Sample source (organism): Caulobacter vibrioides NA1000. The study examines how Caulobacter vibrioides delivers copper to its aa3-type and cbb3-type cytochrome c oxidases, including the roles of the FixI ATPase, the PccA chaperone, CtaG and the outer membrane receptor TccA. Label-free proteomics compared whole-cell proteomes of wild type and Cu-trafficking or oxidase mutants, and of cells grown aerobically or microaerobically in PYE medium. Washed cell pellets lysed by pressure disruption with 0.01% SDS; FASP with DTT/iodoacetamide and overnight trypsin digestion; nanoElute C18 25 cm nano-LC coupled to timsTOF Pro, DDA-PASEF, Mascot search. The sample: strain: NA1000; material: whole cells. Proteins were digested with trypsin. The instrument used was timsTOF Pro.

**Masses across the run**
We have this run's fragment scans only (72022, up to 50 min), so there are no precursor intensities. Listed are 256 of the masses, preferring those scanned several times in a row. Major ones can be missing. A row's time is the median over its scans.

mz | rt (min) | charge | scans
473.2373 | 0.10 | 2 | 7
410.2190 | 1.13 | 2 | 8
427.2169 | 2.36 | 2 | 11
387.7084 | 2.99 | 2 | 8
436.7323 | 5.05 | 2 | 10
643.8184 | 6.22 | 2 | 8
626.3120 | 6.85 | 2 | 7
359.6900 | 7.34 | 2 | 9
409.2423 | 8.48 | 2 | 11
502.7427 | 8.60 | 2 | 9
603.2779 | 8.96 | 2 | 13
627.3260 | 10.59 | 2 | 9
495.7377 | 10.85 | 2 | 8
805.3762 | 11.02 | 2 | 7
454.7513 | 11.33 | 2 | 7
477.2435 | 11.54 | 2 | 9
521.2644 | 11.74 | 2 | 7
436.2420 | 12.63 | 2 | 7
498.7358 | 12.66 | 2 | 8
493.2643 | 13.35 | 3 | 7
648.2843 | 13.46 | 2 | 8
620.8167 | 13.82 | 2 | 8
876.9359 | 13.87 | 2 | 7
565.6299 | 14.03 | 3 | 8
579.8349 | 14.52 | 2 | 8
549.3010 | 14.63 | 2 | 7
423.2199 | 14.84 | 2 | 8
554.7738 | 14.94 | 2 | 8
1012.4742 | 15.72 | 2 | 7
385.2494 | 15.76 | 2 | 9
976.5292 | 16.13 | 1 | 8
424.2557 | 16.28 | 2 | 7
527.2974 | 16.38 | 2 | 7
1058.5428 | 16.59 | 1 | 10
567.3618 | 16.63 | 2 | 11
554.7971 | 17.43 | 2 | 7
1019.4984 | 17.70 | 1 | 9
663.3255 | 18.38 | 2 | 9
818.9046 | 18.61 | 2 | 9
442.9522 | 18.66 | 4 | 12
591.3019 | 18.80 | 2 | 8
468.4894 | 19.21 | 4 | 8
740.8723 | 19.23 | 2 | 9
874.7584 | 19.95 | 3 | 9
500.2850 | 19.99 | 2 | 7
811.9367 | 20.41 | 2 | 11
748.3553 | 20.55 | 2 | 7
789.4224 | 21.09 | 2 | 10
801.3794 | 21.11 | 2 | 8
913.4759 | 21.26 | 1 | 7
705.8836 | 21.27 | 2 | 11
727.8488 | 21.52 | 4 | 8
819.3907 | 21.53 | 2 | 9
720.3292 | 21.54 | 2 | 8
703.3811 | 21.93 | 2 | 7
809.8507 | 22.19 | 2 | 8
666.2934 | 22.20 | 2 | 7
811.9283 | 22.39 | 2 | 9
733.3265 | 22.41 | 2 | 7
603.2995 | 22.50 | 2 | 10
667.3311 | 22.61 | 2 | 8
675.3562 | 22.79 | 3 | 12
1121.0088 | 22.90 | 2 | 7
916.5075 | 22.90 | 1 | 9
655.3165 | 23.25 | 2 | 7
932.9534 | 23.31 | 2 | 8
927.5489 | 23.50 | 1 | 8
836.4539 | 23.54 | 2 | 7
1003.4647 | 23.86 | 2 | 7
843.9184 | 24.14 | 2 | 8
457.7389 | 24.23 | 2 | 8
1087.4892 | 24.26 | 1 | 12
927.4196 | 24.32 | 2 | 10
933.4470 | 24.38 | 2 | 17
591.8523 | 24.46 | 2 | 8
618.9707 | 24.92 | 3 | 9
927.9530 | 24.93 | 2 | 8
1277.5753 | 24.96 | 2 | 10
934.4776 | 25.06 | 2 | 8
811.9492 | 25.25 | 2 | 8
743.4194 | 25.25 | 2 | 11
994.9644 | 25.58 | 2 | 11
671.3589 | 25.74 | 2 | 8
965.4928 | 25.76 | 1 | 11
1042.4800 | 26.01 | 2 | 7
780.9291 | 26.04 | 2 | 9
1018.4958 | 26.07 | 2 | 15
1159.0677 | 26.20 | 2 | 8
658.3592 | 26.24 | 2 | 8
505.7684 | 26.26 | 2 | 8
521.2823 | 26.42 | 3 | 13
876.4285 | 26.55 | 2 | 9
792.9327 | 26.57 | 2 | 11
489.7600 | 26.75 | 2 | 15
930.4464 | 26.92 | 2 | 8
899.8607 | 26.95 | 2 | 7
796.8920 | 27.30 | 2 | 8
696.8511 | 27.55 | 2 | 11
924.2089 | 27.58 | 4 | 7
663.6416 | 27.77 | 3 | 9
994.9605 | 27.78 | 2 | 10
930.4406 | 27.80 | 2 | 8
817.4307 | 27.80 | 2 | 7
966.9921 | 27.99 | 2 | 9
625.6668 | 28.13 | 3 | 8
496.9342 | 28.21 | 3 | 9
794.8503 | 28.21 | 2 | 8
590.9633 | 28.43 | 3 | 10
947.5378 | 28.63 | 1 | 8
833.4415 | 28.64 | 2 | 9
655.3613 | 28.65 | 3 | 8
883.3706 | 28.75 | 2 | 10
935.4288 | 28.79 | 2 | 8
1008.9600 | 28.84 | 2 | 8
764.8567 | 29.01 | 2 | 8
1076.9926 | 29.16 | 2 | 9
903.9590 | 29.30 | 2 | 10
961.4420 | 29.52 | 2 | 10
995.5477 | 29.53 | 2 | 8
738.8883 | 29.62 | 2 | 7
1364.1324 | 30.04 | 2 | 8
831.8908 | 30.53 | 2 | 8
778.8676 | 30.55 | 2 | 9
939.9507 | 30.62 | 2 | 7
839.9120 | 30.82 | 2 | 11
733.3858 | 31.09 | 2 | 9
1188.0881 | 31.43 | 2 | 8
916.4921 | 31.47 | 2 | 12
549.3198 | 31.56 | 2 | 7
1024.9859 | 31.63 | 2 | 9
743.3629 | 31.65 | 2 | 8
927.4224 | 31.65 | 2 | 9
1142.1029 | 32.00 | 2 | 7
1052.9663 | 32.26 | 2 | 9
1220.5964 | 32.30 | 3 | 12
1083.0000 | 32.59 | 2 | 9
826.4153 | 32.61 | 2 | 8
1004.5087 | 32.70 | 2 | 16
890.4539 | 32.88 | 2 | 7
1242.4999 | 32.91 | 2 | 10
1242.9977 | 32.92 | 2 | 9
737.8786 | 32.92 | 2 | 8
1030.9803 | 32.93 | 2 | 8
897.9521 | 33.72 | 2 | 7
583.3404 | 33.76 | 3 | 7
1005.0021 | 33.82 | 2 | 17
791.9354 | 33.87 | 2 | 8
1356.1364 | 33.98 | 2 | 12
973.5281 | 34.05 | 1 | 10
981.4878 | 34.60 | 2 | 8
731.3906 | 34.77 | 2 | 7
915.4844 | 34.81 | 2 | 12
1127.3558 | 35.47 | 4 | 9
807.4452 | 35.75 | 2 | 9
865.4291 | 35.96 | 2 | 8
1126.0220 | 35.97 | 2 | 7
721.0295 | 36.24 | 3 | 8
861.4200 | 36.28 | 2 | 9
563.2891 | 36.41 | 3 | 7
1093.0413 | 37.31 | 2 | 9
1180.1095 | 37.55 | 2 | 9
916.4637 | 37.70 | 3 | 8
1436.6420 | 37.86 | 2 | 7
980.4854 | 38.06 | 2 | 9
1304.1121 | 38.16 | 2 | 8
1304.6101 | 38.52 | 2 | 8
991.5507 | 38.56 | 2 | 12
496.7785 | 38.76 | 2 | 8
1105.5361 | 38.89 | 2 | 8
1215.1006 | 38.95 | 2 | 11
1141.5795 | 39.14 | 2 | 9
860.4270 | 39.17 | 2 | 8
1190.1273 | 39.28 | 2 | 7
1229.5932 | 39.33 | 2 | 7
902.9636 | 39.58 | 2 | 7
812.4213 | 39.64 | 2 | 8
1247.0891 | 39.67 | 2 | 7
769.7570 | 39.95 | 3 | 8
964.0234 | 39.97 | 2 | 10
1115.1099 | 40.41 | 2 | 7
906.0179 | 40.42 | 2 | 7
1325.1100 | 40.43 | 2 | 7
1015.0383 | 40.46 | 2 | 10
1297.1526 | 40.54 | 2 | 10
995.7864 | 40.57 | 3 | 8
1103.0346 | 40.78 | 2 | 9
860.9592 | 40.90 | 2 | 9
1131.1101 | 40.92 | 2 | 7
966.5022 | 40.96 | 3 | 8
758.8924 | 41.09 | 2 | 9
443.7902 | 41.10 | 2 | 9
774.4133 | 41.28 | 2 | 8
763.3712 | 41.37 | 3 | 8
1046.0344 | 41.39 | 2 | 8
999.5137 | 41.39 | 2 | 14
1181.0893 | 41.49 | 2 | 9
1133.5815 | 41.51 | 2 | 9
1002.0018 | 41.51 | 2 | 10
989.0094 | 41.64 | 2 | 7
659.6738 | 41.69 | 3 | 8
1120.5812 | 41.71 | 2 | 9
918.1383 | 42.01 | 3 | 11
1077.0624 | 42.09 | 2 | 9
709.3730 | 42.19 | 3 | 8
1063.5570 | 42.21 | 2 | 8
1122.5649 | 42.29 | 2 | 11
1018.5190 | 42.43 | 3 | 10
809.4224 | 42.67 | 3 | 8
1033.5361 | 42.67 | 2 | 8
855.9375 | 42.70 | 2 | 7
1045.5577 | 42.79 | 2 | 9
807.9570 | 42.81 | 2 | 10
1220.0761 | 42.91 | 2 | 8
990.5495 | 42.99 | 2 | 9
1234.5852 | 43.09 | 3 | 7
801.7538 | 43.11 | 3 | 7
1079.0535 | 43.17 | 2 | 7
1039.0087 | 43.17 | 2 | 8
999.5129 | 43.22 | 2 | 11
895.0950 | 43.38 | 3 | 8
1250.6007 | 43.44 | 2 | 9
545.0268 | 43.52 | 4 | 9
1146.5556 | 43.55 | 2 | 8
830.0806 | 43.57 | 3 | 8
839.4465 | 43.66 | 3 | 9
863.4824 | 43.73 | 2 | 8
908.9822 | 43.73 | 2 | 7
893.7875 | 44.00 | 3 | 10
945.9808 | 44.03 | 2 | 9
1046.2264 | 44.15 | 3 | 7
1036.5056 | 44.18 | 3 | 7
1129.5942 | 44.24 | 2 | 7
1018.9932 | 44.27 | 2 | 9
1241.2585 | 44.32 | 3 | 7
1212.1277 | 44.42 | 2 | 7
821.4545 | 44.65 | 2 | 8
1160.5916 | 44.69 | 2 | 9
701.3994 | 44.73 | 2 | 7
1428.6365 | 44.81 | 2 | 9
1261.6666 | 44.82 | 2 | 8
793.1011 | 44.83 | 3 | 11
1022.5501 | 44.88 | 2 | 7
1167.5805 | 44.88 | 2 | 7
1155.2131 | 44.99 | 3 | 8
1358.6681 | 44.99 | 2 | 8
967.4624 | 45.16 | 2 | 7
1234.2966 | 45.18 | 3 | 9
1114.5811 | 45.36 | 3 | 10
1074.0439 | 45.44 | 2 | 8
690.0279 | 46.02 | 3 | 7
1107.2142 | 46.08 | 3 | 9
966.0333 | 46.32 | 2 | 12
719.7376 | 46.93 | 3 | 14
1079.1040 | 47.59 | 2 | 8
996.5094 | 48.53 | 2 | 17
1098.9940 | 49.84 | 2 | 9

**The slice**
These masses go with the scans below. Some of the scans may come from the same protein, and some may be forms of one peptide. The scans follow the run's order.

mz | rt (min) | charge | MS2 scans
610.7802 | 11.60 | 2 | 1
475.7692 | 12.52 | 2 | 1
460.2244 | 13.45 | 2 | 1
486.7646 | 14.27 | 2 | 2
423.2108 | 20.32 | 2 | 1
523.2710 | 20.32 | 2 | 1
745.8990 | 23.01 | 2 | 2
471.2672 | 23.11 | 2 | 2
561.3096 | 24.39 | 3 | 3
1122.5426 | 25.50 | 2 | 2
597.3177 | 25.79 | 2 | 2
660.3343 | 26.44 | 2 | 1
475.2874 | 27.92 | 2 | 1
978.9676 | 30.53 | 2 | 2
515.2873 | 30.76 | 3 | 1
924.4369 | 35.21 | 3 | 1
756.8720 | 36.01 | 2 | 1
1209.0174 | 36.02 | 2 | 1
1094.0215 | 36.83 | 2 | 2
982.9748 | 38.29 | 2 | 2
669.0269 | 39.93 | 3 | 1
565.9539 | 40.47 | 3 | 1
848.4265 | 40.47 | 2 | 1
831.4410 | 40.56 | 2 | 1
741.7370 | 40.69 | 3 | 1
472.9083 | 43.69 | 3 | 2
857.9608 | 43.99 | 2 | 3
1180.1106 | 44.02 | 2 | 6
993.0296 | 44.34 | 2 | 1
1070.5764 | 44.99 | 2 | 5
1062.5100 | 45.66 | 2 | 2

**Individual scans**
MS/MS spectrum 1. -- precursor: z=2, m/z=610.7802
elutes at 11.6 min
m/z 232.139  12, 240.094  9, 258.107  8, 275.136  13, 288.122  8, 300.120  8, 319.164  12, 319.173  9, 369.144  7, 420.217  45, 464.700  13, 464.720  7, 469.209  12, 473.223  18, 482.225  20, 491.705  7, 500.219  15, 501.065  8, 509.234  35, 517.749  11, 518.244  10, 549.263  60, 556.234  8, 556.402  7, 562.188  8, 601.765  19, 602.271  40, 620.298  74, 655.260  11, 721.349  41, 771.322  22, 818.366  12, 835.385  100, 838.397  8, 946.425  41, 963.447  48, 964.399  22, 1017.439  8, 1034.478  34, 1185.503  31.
Potential peptides:
1. DAAQNTAETSGR (99%)
Fragment matches: 232.139 = y2, 240.094 = b3-H2O, 258.107 = b3, 319.173 = y3, 369.144 = b4-NH3, 420.217 = y4, 473.223 = y9-H2O²⁺, 482.225 = y9²⁺, 500.219 = b5, 509.234 = y10-NH3²⁺, 517.749 = y10²⁺, 549.263 = y5, 601.765 = prec-H2O²⁺, 602.271 = prec-NH3²⁺, 620.298 = y6, 655.260 = b7-NH3, 721.349 = y7, 818.366 = y8-NH3, 835.385 = y8, 946.425 = y9-NH3, 963.447 = y9, 1034.478 = y10

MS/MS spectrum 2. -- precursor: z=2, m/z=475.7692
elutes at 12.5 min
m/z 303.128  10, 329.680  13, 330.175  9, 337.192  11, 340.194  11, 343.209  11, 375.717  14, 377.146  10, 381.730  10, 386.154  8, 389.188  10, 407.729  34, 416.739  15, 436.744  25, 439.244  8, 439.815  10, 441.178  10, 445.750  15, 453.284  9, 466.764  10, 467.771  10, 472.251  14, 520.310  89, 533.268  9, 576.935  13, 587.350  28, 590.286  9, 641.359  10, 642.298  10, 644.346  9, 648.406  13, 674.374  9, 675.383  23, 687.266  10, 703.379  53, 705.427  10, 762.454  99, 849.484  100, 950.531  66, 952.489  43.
Potential peptides:
1. TSGGKPLYK (99%)
Fragment matches: 303.128 = b4, 330.175 = internal SGGK, 340.194 = internal GGKP, 381.730 = y7²⁺, 466.764 = prec-H2O²⁺, 520.310 = y4, 641.359 = b7, 648.406 = y5, 705.427 = y6, 762.454 = y7, 849.484 = y8, 950.531 = prec

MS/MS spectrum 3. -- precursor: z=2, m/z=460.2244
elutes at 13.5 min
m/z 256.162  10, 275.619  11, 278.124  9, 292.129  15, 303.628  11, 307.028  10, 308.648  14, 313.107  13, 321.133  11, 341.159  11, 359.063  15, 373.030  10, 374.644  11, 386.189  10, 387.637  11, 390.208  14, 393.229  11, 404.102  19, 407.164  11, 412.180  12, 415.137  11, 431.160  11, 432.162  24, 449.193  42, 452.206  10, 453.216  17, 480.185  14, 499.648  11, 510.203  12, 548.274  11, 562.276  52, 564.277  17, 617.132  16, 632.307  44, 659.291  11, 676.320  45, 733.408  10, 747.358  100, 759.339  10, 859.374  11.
Potential peptides:
1. ATANINC[Carbamidomethyl]R (99%)
Fragment matches: 432.162 = y3-NH3, 449.193 = y3, 562.276 = y4, 659.291 = y5-NH3, 676.320 = y5, 747.358 = y6

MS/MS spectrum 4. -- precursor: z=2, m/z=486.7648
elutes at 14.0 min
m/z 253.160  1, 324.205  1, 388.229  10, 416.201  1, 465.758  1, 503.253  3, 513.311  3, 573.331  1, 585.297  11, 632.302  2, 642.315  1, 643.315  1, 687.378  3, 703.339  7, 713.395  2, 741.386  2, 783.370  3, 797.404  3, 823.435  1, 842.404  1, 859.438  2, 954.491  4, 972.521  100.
Potential peptides:
1. LRAEDGVGR (99%)
Fragment matches: 324.205 = b3-NH3, 388.229 = y4, 503.253 = y5, 585.297 = b5, 632.302 = y6, 642.315 = b6, 703.339 = y7, 713.395 = a7, 741.386 = b7, 842.404 = y8-NH3, 859.438 = y8, 972.521 = prec

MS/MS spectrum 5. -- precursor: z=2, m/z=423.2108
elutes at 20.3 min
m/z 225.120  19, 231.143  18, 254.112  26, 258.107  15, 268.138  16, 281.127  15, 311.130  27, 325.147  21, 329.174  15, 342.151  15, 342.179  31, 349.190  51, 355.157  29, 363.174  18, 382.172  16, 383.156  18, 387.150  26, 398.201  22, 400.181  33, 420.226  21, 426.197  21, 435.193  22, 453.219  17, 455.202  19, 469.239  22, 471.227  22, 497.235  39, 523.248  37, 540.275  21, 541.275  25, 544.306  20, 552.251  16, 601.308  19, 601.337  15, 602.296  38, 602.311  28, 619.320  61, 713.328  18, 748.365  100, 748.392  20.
Potential peptides:
1. PEQAAAMK (98%)
Fragment matches: 342.179 = internal QAAA, 349.190 = y3, 355.157 = b3, 398.201 = a4, 400.181 = internal EQAA, 420.226 = y4, 426.197 = b4, 469.239 = a5, 497.235 = b5, 602.296 = y6-NH3, 619.320 = y6, 748.365 = y7

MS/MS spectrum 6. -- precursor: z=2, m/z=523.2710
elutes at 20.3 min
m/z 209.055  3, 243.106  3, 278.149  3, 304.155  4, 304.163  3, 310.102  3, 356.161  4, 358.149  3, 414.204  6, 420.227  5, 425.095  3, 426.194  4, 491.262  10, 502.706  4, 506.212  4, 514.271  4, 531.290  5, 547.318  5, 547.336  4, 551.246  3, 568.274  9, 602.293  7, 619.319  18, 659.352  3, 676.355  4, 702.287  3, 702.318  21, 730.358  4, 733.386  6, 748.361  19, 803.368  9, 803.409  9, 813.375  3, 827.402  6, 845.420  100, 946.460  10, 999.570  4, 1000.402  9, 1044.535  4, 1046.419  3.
Against scan 5, the neutral mass is about 200.12 Da heavier. Shared peaks include scan 5's y4, y6 and y7.
Potential peptides:
1. VTPEQAAAMK (99%)
Fragment matches: 278.149 = y2, 414.204 = y8-H2O²⁺, 420.227 = y4, 426.194 = internal PEQA, 491.262 = y5, 602.293 = y6-NH3, 619.319 = y6, 730.358 = y7-H2O, 748.361 = y7, 827.402 = y8-H2O, 845.420 = y8, 946.460 = y9

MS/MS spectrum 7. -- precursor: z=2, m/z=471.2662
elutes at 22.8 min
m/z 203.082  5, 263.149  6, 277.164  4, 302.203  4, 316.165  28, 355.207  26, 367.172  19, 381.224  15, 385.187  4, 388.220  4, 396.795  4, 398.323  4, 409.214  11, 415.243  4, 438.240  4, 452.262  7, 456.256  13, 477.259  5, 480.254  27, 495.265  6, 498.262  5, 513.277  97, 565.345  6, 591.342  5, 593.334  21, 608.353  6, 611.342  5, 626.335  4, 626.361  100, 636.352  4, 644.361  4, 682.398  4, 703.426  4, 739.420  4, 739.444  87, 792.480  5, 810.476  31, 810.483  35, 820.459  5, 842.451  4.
Potential peptides:
1. MALLGTHAK (99%)
Fragment matches: 203.082 = b2, 316.165 = b3, 355.207 = y3, 367.172 = internal GTHA, 438.240 = y4-H2O, 456.256 = y4, 495.265 = y5-H2O, 513.277 = y5, 608.353 = y6-H2O, 626.361 = y6, 739.444 = y7, 792.480 = y8-H2O, 810.483 = y8

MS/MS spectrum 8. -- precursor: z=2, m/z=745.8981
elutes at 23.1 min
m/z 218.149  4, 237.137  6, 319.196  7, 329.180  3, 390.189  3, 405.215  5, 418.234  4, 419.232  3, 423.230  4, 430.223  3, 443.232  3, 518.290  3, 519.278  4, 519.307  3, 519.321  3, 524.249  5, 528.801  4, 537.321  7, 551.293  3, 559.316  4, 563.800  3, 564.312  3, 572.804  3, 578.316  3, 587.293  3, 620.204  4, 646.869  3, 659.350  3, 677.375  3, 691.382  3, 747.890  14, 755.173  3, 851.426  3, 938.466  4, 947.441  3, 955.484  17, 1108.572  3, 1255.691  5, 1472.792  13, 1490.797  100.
Potential peptides:
1. HVVSIHEGLTAEAK (99%)
Fragment matches: 218.149 = y2, 237.137 = b2, 329.180 = y3-H2O, 418.234 = y4, 423.230 = b4, 430.223 = b8²⁺, 519.278 = y5, 563.800 = b11-H2O²⁺, 572.804 = b11²⁺, 677.375 = y13²⁺, 938.466 = y9-NH3, 955.484 = y9, 1490.797 = prec

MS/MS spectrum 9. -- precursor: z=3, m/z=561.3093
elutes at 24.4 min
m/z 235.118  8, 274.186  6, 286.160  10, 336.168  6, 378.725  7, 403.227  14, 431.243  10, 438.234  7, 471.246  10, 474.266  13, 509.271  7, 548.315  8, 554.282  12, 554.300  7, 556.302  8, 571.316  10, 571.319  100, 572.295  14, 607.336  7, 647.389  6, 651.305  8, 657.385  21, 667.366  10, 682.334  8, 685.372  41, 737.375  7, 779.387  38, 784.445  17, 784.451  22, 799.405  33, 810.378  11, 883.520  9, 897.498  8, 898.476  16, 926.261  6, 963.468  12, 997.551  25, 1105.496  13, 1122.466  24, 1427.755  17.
Potential peptides:
1. VHPHTLVVNNPAEVR (99%)
Fragment matches: 235.118 = internal HP, 274.186 = y2, 286.160 = y5²⁺, 336.168 = internal PHT, 403.227 = y3, 471.246 = b4, 474.266 = y4, 548.315 = internal PHTLV, 554.282 = b5-H2O, 554.300 = y5-NH3, 556.302 = b10²⁺, 571.319 = y5, 572.295 = b5, 647.389 = internal PHTLVV, 657.385 = a6, 667.366 = b6-H2O, 685.372 = b6, 784.445 = b7, 799.405 = y7, 883.520 = b8, 898.476 = y8, 997.551 = b9, 1427.755 = y13-H2O

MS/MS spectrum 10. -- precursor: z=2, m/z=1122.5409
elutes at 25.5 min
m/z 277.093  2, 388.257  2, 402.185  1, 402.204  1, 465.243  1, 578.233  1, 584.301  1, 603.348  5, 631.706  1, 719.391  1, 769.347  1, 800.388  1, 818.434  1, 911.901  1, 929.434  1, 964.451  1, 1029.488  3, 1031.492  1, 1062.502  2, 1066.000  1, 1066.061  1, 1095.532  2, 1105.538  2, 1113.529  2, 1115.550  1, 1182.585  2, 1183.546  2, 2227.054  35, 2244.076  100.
Potential peptides:
1. VSLNSTNTSSASNYTNGGTIQK (90%)
Fragment matches: 388.257 = y3, 584.301 = b6-H2O, 603.348 = y6, 800.388 = b8-NH3, 818.434 = y8, 964.451 = y19-NH3²⁺, 1029.488 = y20²⁺, 1062.502 = b11, 1095.532 = y10, 1113.529 = prec-H2O²⁺, 1182.585 = y11, 2244.076 = prec

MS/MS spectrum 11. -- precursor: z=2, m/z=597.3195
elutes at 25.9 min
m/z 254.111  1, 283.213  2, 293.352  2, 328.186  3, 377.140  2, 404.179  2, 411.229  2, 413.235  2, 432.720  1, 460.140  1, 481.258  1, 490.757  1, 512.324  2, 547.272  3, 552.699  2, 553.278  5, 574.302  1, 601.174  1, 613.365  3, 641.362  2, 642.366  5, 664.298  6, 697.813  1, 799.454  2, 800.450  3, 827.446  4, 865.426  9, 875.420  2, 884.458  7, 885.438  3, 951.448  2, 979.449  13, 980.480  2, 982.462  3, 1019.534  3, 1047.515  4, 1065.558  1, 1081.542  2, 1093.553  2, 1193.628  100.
Potential peptides:
1. ILREEWGYK (90%)
Fragment matches: 512.324 = b4, 553.278 = y4, 613.365 = a5, 641.362 = b5, 664.298 = y5-H2O, 827.446 = b6, 884.458 = b7, 1019.534 = a8, 1047.515 = b8, 1193.628 = prec

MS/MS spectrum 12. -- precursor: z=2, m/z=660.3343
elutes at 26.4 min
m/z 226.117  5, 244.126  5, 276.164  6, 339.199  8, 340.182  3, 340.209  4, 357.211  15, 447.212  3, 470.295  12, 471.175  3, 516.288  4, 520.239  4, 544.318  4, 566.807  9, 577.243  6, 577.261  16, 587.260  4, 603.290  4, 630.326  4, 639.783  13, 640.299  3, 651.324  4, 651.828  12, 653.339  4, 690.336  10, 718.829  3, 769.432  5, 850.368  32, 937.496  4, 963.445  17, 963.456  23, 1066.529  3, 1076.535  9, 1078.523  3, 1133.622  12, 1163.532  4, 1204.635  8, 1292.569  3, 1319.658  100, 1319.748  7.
Potential peptides:
1. DKIIC[Carbamidomethyl]IGDETR (99%)
Fragment matches: 226.117 = b2-H2O, 244.126 = b2, 276.164 = y2, 339.199 = b3-H2O, 340.182 = b3-NH3, 357.211 = b3, 470.295 = b4, 520.239 = y4, 577.261 = y5, 630.326 = b5, 651.324 = prec-H2O²⁺, 651.828 = prec-NH3²⁺, 690.336 = y6, 850.368 = y7, 963.456 = y8, 1076.535 = y9, 1204.635 = y10, 1319.658 = prec

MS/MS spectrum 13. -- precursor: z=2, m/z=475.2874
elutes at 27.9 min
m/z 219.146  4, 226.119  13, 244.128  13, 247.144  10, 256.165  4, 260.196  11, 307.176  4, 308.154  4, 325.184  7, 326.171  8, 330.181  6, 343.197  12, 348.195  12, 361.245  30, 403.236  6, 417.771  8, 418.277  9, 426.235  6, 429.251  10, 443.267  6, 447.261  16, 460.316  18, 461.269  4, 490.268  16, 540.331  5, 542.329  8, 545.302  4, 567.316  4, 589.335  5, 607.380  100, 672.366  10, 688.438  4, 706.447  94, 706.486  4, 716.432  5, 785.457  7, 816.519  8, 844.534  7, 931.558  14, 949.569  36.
Potential peptides:
1. DKVFVTLK (99%)
Fragment matches: 226.119 = b2-H2O, 244.128 = b2, 247.144 = internal VF, 260.196 = y2, 325.184 = b3-H2O, 326.171 = b3-NH3, 343.197 = b3, 361.245 = y3, 417.771 = y7²⁺, 447.261 = internal VFVT, 460.316 = y4, 490.268 = b4, 589.335 = b5, 607.380 = y5, 672.366 = b6-H2O, 688.438 = y6-H2O, 706.447 = y6, 785.457 = b7-H2O, 949.569 = prec

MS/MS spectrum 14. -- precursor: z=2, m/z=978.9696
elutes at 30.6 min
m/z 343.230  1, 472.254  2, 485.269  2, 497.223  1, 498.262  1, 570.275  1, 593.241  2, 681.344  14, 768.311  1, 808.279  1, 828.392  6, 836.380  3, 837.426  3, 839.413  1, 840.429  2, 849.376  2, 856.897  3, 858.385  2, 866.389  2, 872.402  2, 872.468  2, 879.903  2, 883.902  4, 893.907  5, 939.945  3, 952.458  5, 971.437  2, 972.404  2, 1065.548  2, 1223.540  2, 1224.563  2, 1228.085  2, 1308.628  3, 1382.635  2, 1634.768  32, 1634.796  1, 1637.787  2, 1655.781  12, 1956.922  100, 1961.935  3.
Potential peptides:
1. AVMPSYNEIDGVPSHANR (90%)
Fragment matches: 681.344 = y6, 828.392 = y15²⁺, 837.426 = y8, 893.907 = y16²⁺, 952.458 = y9, 1065.548 = y10, 1308.628 = y12, 1637.787 = y15-H2O, 1655.781 = y15, 1956.922 = prec

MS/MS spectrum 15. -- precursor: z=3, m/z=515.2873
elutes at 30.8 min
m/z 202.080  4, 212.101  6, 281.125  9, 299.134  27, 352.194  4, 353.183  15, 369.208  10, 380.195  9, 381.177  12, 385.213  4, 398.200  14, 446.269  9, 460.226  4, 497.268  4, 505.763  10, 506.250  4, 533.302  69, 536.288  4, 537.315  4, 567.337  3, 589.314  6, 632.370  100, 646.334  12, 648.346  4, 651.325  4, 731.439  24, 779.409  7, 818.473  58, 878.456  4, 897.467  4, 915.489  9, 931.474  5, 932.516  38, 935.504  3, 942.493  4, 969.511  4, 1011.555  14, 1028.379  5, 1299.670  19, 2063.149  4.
Potential peptides: not identified

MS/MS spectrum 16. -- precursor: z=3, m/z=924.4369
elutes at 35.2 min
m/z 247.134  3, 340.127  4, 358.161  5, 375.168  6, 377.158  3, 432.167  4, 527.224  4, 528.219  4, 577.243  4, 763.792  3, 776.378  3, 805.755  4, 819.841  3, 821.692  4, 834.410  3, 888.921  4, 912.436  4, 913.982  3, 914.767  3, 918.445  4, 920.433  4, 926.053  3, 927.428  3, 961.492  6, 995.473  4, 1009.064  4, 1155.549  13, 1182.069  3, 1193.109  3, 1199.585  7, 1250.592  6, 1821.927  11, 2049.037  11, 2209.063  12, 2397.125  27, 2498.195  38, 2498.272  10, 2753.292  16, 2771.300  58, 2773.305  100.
Potential peptides:
1. C[Carbamidomethyl]LTSTC[Carbamidomethyl]QVVITTSTSHGFTTGDEIR (90%)
Fragment matches: 358.161 = internal DEI, 375.168 = b3, 888.921 = b16²⁺, 918.445 = prec-H2O³⁺, 920.433 = y8-H2O, 995.473 = y9, 1155.549 = y21²⁺, 1821.927 = y17, 2049.037 = y19, 2209.063 = y20, 2397.125 = y22, 2498.195 = y23, 2771.300 = prec

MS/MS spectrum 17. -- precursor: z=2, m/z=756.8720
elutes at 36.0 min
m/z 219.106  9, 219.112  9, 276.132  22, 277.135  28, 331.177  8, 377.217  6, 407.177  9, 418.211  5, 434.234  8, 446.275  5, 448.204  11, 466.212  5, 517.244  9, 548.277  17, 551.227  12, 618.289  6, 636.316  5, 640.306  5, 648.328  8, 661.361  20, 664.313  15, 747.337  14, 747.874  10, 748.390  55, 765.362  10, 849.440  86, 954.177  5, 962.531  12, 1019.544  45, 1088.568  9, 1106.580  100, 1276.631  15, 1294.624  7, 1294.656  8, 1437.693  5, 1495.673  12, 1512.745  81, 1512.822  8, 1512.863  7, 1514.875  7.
Potential peptides:
1. FAGMSGLTSLNGTTR (90%)
Fragment matches: 219.112 = b2, 276.132 = b3, 377.217 = y3, 407.177 = b4, 434.234 = y4, 548.277 = y5, 551.227 = b6, 636.316 = a7, 661.361 = y6, 664.313 = b7, 747.337 = b8-H2O, 747.874 = prec-H2O²⁺, 748.390 = y7, 765.362 = b8, 849.440 = y8, 962.531 = y9, 1019.544 = y10, 1088.568 = y11-H2O, 1106.580 = y11, 1276.631 = y13-H2O, 1294.656 = y13, 1512.745 = prec

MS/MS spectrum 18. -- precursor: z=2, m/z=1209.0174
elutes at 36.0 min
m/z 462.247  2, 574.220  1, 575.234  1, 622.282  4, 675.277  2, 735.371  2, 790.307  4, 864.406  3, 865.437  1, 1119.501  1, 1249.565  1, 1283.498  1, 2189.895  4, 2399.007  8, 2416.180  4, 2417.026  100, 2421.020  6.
Potential peptides:
1. INC[Carbamidomethyl]DATN[Deamidated]GSSFDQAAELC[Carbamidomethyl]DSIK (90%)
Fragment matches: 574.220 = b5, 622.282 = y5, 675.277 = b6, 735.371 = y6, 790.307 = b7, 864.406 = y7, 1249.565 = y11, 1283.498 = b12, 2189.895 = y20, 2417.026 = prec

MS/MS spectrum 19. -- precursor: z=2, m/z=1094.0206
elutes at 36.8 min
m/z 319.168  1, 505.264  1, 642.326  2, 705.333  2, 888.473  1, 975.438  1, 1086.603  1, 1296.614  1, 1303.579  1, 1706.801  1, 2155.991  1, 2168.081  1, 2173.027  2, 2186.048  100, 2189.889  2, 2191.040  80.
Potential peptides:
1. AVEIEYWPTHDPTLTDGSR (60%)
2. something unlisted (40%)
Fragment matches: 319.168 = y3, 705.333 = b6, 1296.614 = y12

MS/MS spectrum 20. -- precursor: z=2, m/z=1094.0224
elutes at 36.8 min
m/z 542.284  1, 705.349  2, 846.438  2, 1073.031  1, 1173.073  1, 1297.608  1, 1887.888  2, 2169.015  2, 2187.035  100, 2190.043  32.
Potential peptides:
1. AVEIEYWPTHDPTLTDGSR (60%)
2. something unlisted (40%)
Fragment matches: 542.284 = b5, 705.349 = b6, 846.438 = y8, 1887.888 = y16, 2187.035 = prec

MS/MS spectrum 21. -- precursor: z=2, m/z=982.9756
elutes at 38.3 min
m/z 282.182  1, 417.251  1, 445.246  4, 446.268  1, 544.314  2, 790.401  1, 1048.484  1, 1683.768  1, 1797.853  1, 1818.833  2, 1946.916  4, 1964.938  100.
Potential peptides: none found

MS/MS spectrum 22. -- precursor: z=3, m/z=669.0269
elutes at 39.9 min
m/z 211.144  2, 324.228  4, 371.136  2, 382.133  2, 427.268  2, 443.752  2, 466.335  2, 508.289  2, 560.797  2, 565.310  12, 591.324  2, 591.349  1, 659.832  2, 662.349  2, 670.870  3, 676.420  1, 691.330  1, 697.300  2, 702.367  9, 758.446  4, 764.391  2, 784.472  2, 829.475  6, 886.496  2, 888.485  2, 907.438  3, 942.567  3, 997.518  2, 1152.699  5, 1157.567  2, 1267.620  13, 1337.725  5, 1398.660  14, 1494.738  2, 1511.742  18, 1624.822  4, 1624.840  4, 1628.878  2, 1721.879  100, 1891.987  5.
Potential peptides:
1. LGIPLLMHDEALHGYVAR (99%)
Fragment matches: 211.144 = internal IP, 324.228 = internal IPL, 382.133 = internal HDE, 443.752 = y8²⁺, 508.289 = y4, 565.310 = y5, 702.367 = y6, 886.496 = y8, 997.518 = y9-H2O, 1267.620 = y11, 1398.660 = y12, 1511.742 = y13, 1624.822 = y14, 1721.879 = y15, 1891.987 = y17
Probably mixed in: GGAPLLAEAAIGAVK, charge 2, m/z 669.39; its peaks: 758.446 = y8, 829.475 = y9, 942.567 = y10, 1152.699 = y12

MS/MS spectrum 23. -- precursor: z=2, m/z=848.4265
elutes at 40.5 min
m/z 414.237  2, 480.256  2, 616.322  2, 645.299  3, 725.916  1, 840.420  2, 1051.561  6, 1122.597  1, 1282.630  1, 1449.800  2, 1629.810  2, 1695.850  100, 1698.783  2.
Potential peptides:
1. KLGDC[Carbamidomethyl]APVFLDFTRG (90%)
Fragment matches: 414.237 = b4, 480.256 = y4, 645.299 = b6, 1051.561 = y9, 1122.597 = y10, 1282.630 = y11, 1695.850 = prec

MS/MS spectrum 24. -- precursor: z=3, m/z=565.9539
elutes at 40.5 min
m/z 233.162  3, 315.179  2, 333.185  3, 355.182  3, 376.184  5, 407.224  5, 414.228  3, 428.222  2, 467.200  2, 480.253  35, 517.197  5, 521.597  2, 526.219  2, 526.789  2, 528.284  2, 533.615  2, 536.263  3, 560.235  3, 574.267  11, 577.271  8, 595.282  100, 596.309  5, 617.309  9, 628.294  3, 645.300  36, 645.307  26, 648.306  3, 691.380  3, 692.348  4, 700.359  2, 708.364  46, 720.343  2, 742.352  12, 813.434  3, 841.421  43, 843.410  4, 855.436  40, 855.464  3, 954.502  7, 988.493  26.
Same neutral mass as scan 23, in a different charge state and at about the same time. Shared peaks include that scan's b4, b6 and y4.
Potential peptides:
1. KLGDC[Carbamidomethyl]APVFLDFTRG (99%)
Fragment matches: 315.179 = y3-H2O, 333.185 = y3, 376.184 = internal FLD, 414.228 = b4, 428.222 = y7²⁺, 480.253 = y4, 574.267 = b5, 577.271 = y5-H2O, 595.282 = y5, 617.309 = a6, 645.300 = b6, 708.364 = y6, 742.352 = b7, 841.421 = b8, 855.436 = y7, 954.502 = y8, 988.493 = b9

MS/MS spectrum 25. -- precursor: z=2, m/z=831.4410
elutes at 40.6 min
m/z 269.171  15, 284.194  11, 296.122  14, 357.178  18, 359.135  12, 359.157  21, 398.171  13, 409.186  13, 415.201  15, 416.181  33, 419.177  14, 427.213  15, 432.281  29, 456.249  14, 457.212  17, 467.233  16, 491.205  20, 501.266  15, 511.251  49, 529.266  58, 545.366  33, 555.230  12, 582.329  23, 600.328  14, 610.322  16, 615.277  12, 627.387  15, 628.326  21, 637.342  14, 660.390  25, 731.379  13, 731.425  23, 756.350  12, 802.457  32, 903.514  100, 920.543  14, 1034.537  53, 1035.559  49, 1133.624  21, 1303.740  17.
Potential peptides:
1. TAEGGLVMTAADITAIK (99%)
Fragment matches: 357.178 = internal EGGL, 359.157 = b4, 398.171 = b5-H2O, 416.181 = b5, 432.281 = y4, 501.266 = a6, 511.251 = b6-H2O, 529.266 = b6, 545.366 = y5, 610.322 = b7-H2O, 628.326 = b7, 660.390 = y6, 731.425 = y7, 802.457 = y8, 903.514 = y9, 1034.537 = y10, 1133.624 = y11, 1303.740 = y13

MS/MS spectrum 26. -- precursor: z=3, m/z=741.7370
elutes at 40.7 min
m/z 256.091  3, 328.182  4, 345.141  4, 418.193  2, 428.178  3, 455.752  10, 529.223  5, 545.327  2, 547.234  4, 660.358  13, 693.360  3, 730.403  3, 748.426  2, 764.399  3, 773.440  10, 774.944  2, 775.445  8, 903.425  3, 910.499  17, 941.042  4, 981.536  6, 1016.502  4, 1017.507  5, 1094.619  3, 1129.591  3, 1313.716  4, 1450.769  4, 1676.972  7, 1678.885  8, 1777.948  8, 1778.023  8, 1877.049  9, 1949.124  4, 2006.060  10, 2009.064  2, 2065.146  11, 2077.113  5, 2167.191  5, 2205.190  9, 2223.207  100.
Potential peptides:
1. GTDATTKPMLLLAHIDVVEAK (99%)
Fragment matches: 256.091 = b3-H2O, 345.141 = b4, 428.178 = b5-H2O, 455.752 = y8²⁺, 529.223 = b6-H2O, 545.327 = y5, 547.234 = b6, 660.358 = y6, 773.440 = y7, 774.944 = y14²⁺, 903.425 = b9, 910.499 = y8, 981.536 = y9, 1016.502 = b10, 1094.619 = y10, 1129.591 = b11, 1313.716 = b13, 1450.769 = b14, 1676.972 = y15, 1678.885 = b16, 1777.948 = b17, 1778.023 = y16, 2006.060 = b19, 2065.146 = y19, 2077.113 = b20, 2223.207 = prec

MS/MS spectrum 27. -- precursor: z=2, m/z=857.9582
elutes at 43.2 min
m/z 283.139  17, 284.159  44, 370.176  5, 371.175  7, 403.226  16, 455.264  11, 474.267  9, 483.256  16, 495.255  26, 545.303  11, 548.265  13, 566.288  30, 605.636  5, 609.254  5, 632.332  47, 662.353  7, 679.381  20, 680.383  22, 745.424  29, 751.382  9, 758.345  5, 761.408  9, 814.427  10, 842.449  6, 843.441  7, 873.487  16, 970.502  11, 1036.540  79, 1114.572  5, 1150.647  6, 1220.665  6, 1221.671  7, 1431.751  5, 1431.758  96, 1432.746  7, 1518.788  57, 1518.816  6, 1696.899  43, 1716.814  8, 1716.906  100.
Potential peptides:
1. PVSPNAIYQLSAALDR (99%)
Fragment matches: 283.139 = internal PNA, 284.159 = b3, 403.226 = y3, 474.267 = y4, 495.255 = b5, 545.303 = y5, 566.288 = b6, 632.332 = y6, 662.353 = b7-NH3, 679.381 = b7, 745.424 = y7, 751.382 = y14-NH3²⁺, 842.449 = b8, 873.487 = y8, 970.502 = b9, 1036.540 = y9, 1220.665 = y11, 1221.671 = y11 iso1, 1431.758 = y13, 1518.788 = y14

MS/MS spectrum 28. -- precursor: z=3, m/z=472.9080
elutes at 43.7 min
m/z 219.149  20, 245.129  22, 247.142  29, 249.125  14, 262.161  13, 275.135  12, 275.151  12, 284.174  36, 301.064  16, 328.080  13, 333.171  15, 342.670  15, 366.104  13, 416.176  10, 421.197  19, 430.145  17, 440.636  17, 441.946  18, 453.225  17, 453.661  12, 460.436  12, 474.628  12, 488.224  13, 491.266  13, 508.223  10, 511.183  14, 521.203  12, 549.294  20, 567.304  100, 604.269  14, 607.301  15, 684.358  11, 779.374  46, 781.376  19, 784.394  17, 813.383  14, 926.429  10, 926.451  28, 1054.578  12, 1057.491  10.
Potential peptides:
1. VFIMFPDPWHK (99%)
Fragment matches: 219.149 = a2, 245.129 = internal IM, 247.142 = b2, 284.174 = y2, 421.197 = internal PWH, 453.225 = y3-NH3, 491.266 = b4, 549.294 = y4-H2O, 567.304 = y4, 779.374 = y6, 926.451 = y7, 1057.491 = y8

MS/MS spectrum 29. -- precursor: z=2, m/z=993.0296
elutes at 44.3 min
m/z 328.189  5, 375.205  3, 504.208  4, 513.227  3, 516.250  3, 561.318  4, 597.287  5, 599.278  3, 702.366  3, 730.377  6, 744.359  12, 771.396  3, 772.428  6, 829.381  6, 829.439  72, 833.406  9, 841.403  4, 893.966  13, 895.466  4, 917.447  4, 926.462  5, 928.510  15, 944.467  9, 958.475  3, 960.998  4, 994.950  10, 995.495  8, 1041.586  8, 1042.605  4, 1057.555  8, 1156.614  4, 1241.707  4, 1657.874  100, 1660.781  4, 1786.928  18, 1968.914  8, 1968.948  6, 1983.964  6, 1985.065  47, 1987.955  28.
Potential peptides:
1. VVEPGDFSILVGPNSVDLK (99%)
Fragment matches: 328.189 = b3, 504.208 = internal PGDFS, 513.227 = internal PNSVD, 561.318 = y5, 597.287 = b6, 744.359 = b7, 772.428 = y7, 829.439 = y8, 893.966 = y17²⁺, 926.462 = b9-H2O, 928.510 = y9, 944.467 = b9, 1041.586 = y10, 1057.555 = b10, 1156.614 = b11, 1241.707 = y12, 1657.874 = y16, 1786.928 = y17, 1985.065 = prec

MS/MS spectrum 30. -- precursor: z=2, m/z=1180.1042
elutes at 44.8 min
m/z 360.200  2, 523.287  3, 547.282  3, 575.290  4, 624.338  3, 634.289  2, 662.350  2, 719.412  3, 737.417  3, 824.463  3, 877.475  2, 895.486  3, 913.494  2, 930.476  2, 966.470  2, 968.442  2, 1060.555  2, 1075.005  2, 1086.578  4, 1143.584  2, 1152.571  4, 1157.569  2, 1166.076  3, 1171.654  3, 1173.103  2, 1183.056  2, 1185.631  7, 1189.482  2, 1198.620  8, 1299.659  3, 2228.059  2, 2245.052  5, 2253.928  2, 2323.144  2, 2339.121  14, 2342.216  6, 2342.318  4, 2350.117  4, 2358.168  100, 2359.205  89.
Potential peptides:
1. STPIAATLSAFTGPVQIETNGQR (60%)
2. something unlisted (40%)
Fragment matches: 360.200 = y3, 523.287 = b6-H2O, 575.290 = y5, 624.338 = b7-H2O, 737.417 = b8-H2O, 824.463 = b9-H2O, 895.486 = b10-H2O, 913.494 = b10, 1060.555 = b11, 1143.584 = b12-H2O, 1198.620 = y11, 1299.659 = y12, 2359.205 = prec

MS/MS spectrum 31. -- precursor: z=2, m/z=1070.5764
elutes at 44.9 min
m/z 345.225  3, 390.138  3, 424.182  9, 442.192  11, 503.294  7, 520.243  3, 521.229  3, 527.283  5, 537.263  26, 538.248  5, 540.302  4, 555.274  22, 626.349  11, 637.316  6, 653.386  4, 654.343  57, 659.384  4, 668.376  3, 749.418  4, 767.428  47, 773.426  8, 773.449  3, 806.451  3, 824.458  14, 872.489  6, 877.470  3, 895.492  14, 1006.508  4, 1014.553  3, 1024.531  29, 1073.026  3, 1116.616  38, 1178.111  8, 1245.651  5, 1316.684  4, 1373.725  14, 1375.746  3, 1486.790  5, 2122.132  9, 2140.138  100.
Potential peptides:
1. NPETLVIGAEPFVNGVASAVR (99%)
Fragment matches: 345.225 = y3, 424.182 = b4-H2O, 442.192 = b4, 503.294 = y5, 527.283 = a5, 537.263 = b5-H2O, 538.248 = b5-NH3, 540.302 = internal PETLV, 555.274 = b5, 626.349 = a6, 637.316 = b6-NH3, 653.386 = internal PETLVI, 654.343 = b6, 659.384 = y7, 749.418 = b7-H2O, 767.428 = b7, 773.426 = y8, 806.451 = b8-H2O, 824.458 = b8, 872.489 = y9, 877.470 = b9-H2O, 895.492 = b9, 1006.508 = b10-H2O, 1024.531 = b10, 1116.616 = y11, 1245.651 = y12, 1316.684 = y13, 1373.725 = y14, 1486.790 = y15, 2140.138 = prec

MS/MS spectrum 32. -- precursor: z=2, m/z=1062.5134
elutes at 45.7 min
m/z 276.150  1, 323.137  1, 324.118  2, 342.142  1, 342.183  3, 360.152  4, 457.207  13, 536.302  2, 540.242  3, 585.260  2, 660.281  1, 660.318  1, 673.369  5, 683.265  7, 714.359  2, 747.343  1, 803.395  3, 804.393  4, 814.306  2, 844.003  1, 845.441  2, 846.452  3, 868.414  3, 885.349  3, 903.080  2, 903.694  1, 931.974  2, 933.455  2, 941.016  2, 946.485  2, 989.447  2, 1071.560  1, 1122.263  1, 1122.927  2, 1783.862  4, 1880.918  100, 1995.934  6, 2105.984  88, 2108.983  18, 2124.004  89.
Potential peptides:
1. QDPPFDMAYITATHFLEK (99%)
Fragment matches: 276.150 = y2, 323.137 = b3-H2O, 324.118 = b3-NH3, 360.152 = internal PFD, 457.207 = internal DPPF, 536.302 = y4, 585.260 = b5, 673.369 = y5, 683.265 = b6-NH3, 814.306 = b7-NH3, 845.441 = y7, 885.349 = b8-NH3, 946.485 = y8, 989.447 = b17²⁺, 1783.862 = y15, 1880.918 = y16, 1995.934 = y17, 2124.004 = prec

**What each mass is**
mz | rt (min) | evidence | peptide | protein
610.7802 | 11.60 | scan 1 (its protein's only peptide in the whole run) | DAAQNTAETSGR | Melibiose carrier protein (A0A0H3CCC3) (rests on one peptide)
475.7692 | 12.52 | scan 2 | TSGGKPLYK | beta-glucosidase (A0A0H3CBJ4)
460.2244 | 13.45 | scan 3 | ATANINC[Carbamidomethyl]R | N-acyl-L-amino acid amidohydrolase (A0A0H3CEN1)
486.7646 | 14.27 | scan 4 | LRAEDGVGR | Protein-L-isoaspartate O-methyltransferase (A0A0H3C774)
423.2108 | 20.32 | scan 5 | PEQAAAMK | N-acyl-L-amino acid amidohydrolase (A0A0H3CEN1)
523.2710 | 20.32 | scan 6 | VTPEQAAAMK | N-acyl-L-amino acid amidohydrolase (A0A0H3CEN1)
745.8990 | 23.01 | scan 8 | HVVSIHEGLTAEAK | beta-glucosidase (A0A0H3CBJ4)
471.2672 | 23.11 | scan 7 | MALLGTHAK | beta-glucosidase (A0A0H3CBJ4)
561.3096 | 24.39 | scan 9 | VHPHTLVVNNPAEVR | gshB
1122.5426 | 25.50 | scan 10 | VSLNSTNTSSASNYTNGGTIQK | cpaL
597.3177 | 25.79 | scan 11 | ILREEWGYK | beta-glucosidase (A0A0H3CBJ4)
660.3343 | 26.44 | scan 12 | DKIIC[Carbamidomethyl]IGDETR | GPH-family phosphatase (A0A0H3C789)
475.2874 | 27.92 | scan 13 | DKVFVTLK | beta-glucosidase (A0A0H3CBJ4)
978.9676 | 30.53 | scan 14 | AVMPSYNEIDGVPSHANR | beta-glucosidase (A0A0H3CBJ4)
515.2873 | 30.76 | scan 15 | not assigned | -
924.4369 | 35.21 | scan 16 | C[Carbamidomethyl]LTSTC[Carbamidomethyl]QVVITTSTSHGFTTGDEIR | cpaL
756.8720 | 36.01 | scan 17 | FAGMSGLTSLNGTTR | cpaL
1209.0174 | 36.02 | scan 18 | INC[Carbamidomethyl]DATN[Deamidated]GSSFDQAAELC[Carbamidomethyl]DSIK | cpaL
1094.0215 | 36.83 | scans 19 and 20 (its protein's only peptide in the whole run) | AVEIEYWPTHDPTLTDGSR (uncertain) | Arsenate reductase (A0A0H3CC27), if the peptide is right (rests on one peptide)
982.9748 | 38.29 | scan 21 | not assigned | -
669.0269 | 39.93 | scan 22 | LGIPLLMHDEALHGYVAR | beta-glucosidase (A0A0H3CBJ4)
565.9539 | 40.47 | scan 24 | KLGDC[Carbamidomethyl]APVFLDFTRG | trmB
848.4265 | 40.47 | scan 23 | KLGDC[Carbamidomethyl]APVFLDFTRG | trmB
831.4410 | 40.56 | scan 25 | TAEGGLVMTAADITAIK | pleC
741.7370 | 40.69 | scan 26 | GTDATTKPMLLLAHIDVVEAK | N-acyl-L-amino acid amidohydrolase (A0A0H3CEN1)
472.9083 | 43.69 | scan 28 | VFIMFPDPWHK | trmB
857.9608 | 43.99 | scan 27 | PVSPNAIYQLSAALDR | N-acyl-L-amino acid amidohydrolase (A0A0H3CEN1)
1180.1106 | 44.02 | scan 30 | STPIAATLSAFTGPVQIETNGQR (uncertain) | Peptidoglycan binding domain/FecR protein (A0A0H3CEX3), if the peptide is right
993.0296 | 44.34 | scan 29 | VVEPGDFSILVGPNSVDLK | beta-glucosidase (A0A0H3CBJ4)
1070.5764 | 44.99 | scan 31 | NPETLVIGAEPFVNGVASAVR | trmB
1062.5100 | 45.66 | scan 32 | QDPPFDMAYITATHFLEK | gshB

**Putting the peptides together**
- Scans 2, 7, 8, 11, 13, 14, 22 and 29: 8 peptides of beta-glucosidase (CCNA_03149, A0A0H3CBJ4). These scans cover residues 35-43, 152-169, 256-263, 306-323, 329-337, 467-475, 488-501 and 781-799 of its 806 residues.
- Scans 3, 5, 6, 26 and 27: 5 peptides of N-acyl-L-amino acid amidohydrolase (CCNA_03347, A0A0H3CEN1). These scans cover residues 97-117, 244-259, 284-293 and 340-347 of its 474 residues.
- Scans 9 and 32: 2 peptides of Glutathione synthetase (gshB, Q9ABS9). These scans cover residues 89-121 of its 317 residues.
- Scans 10, 16, 17 and 18: 4 peptides of TadG/vWA-family protein CpaL (cpaL, A0A0H3C404). These scans cover residues 288-349 and 543-564 of its 626 residues.
- Scans 23, 24, 28 and 31: 3 peptides of tRNA (guanine-N(7)-)-methyltransferase (trmB, B8GX04). These scans cover residues 75-95, 127-137 and 212-226 of its 226 residues.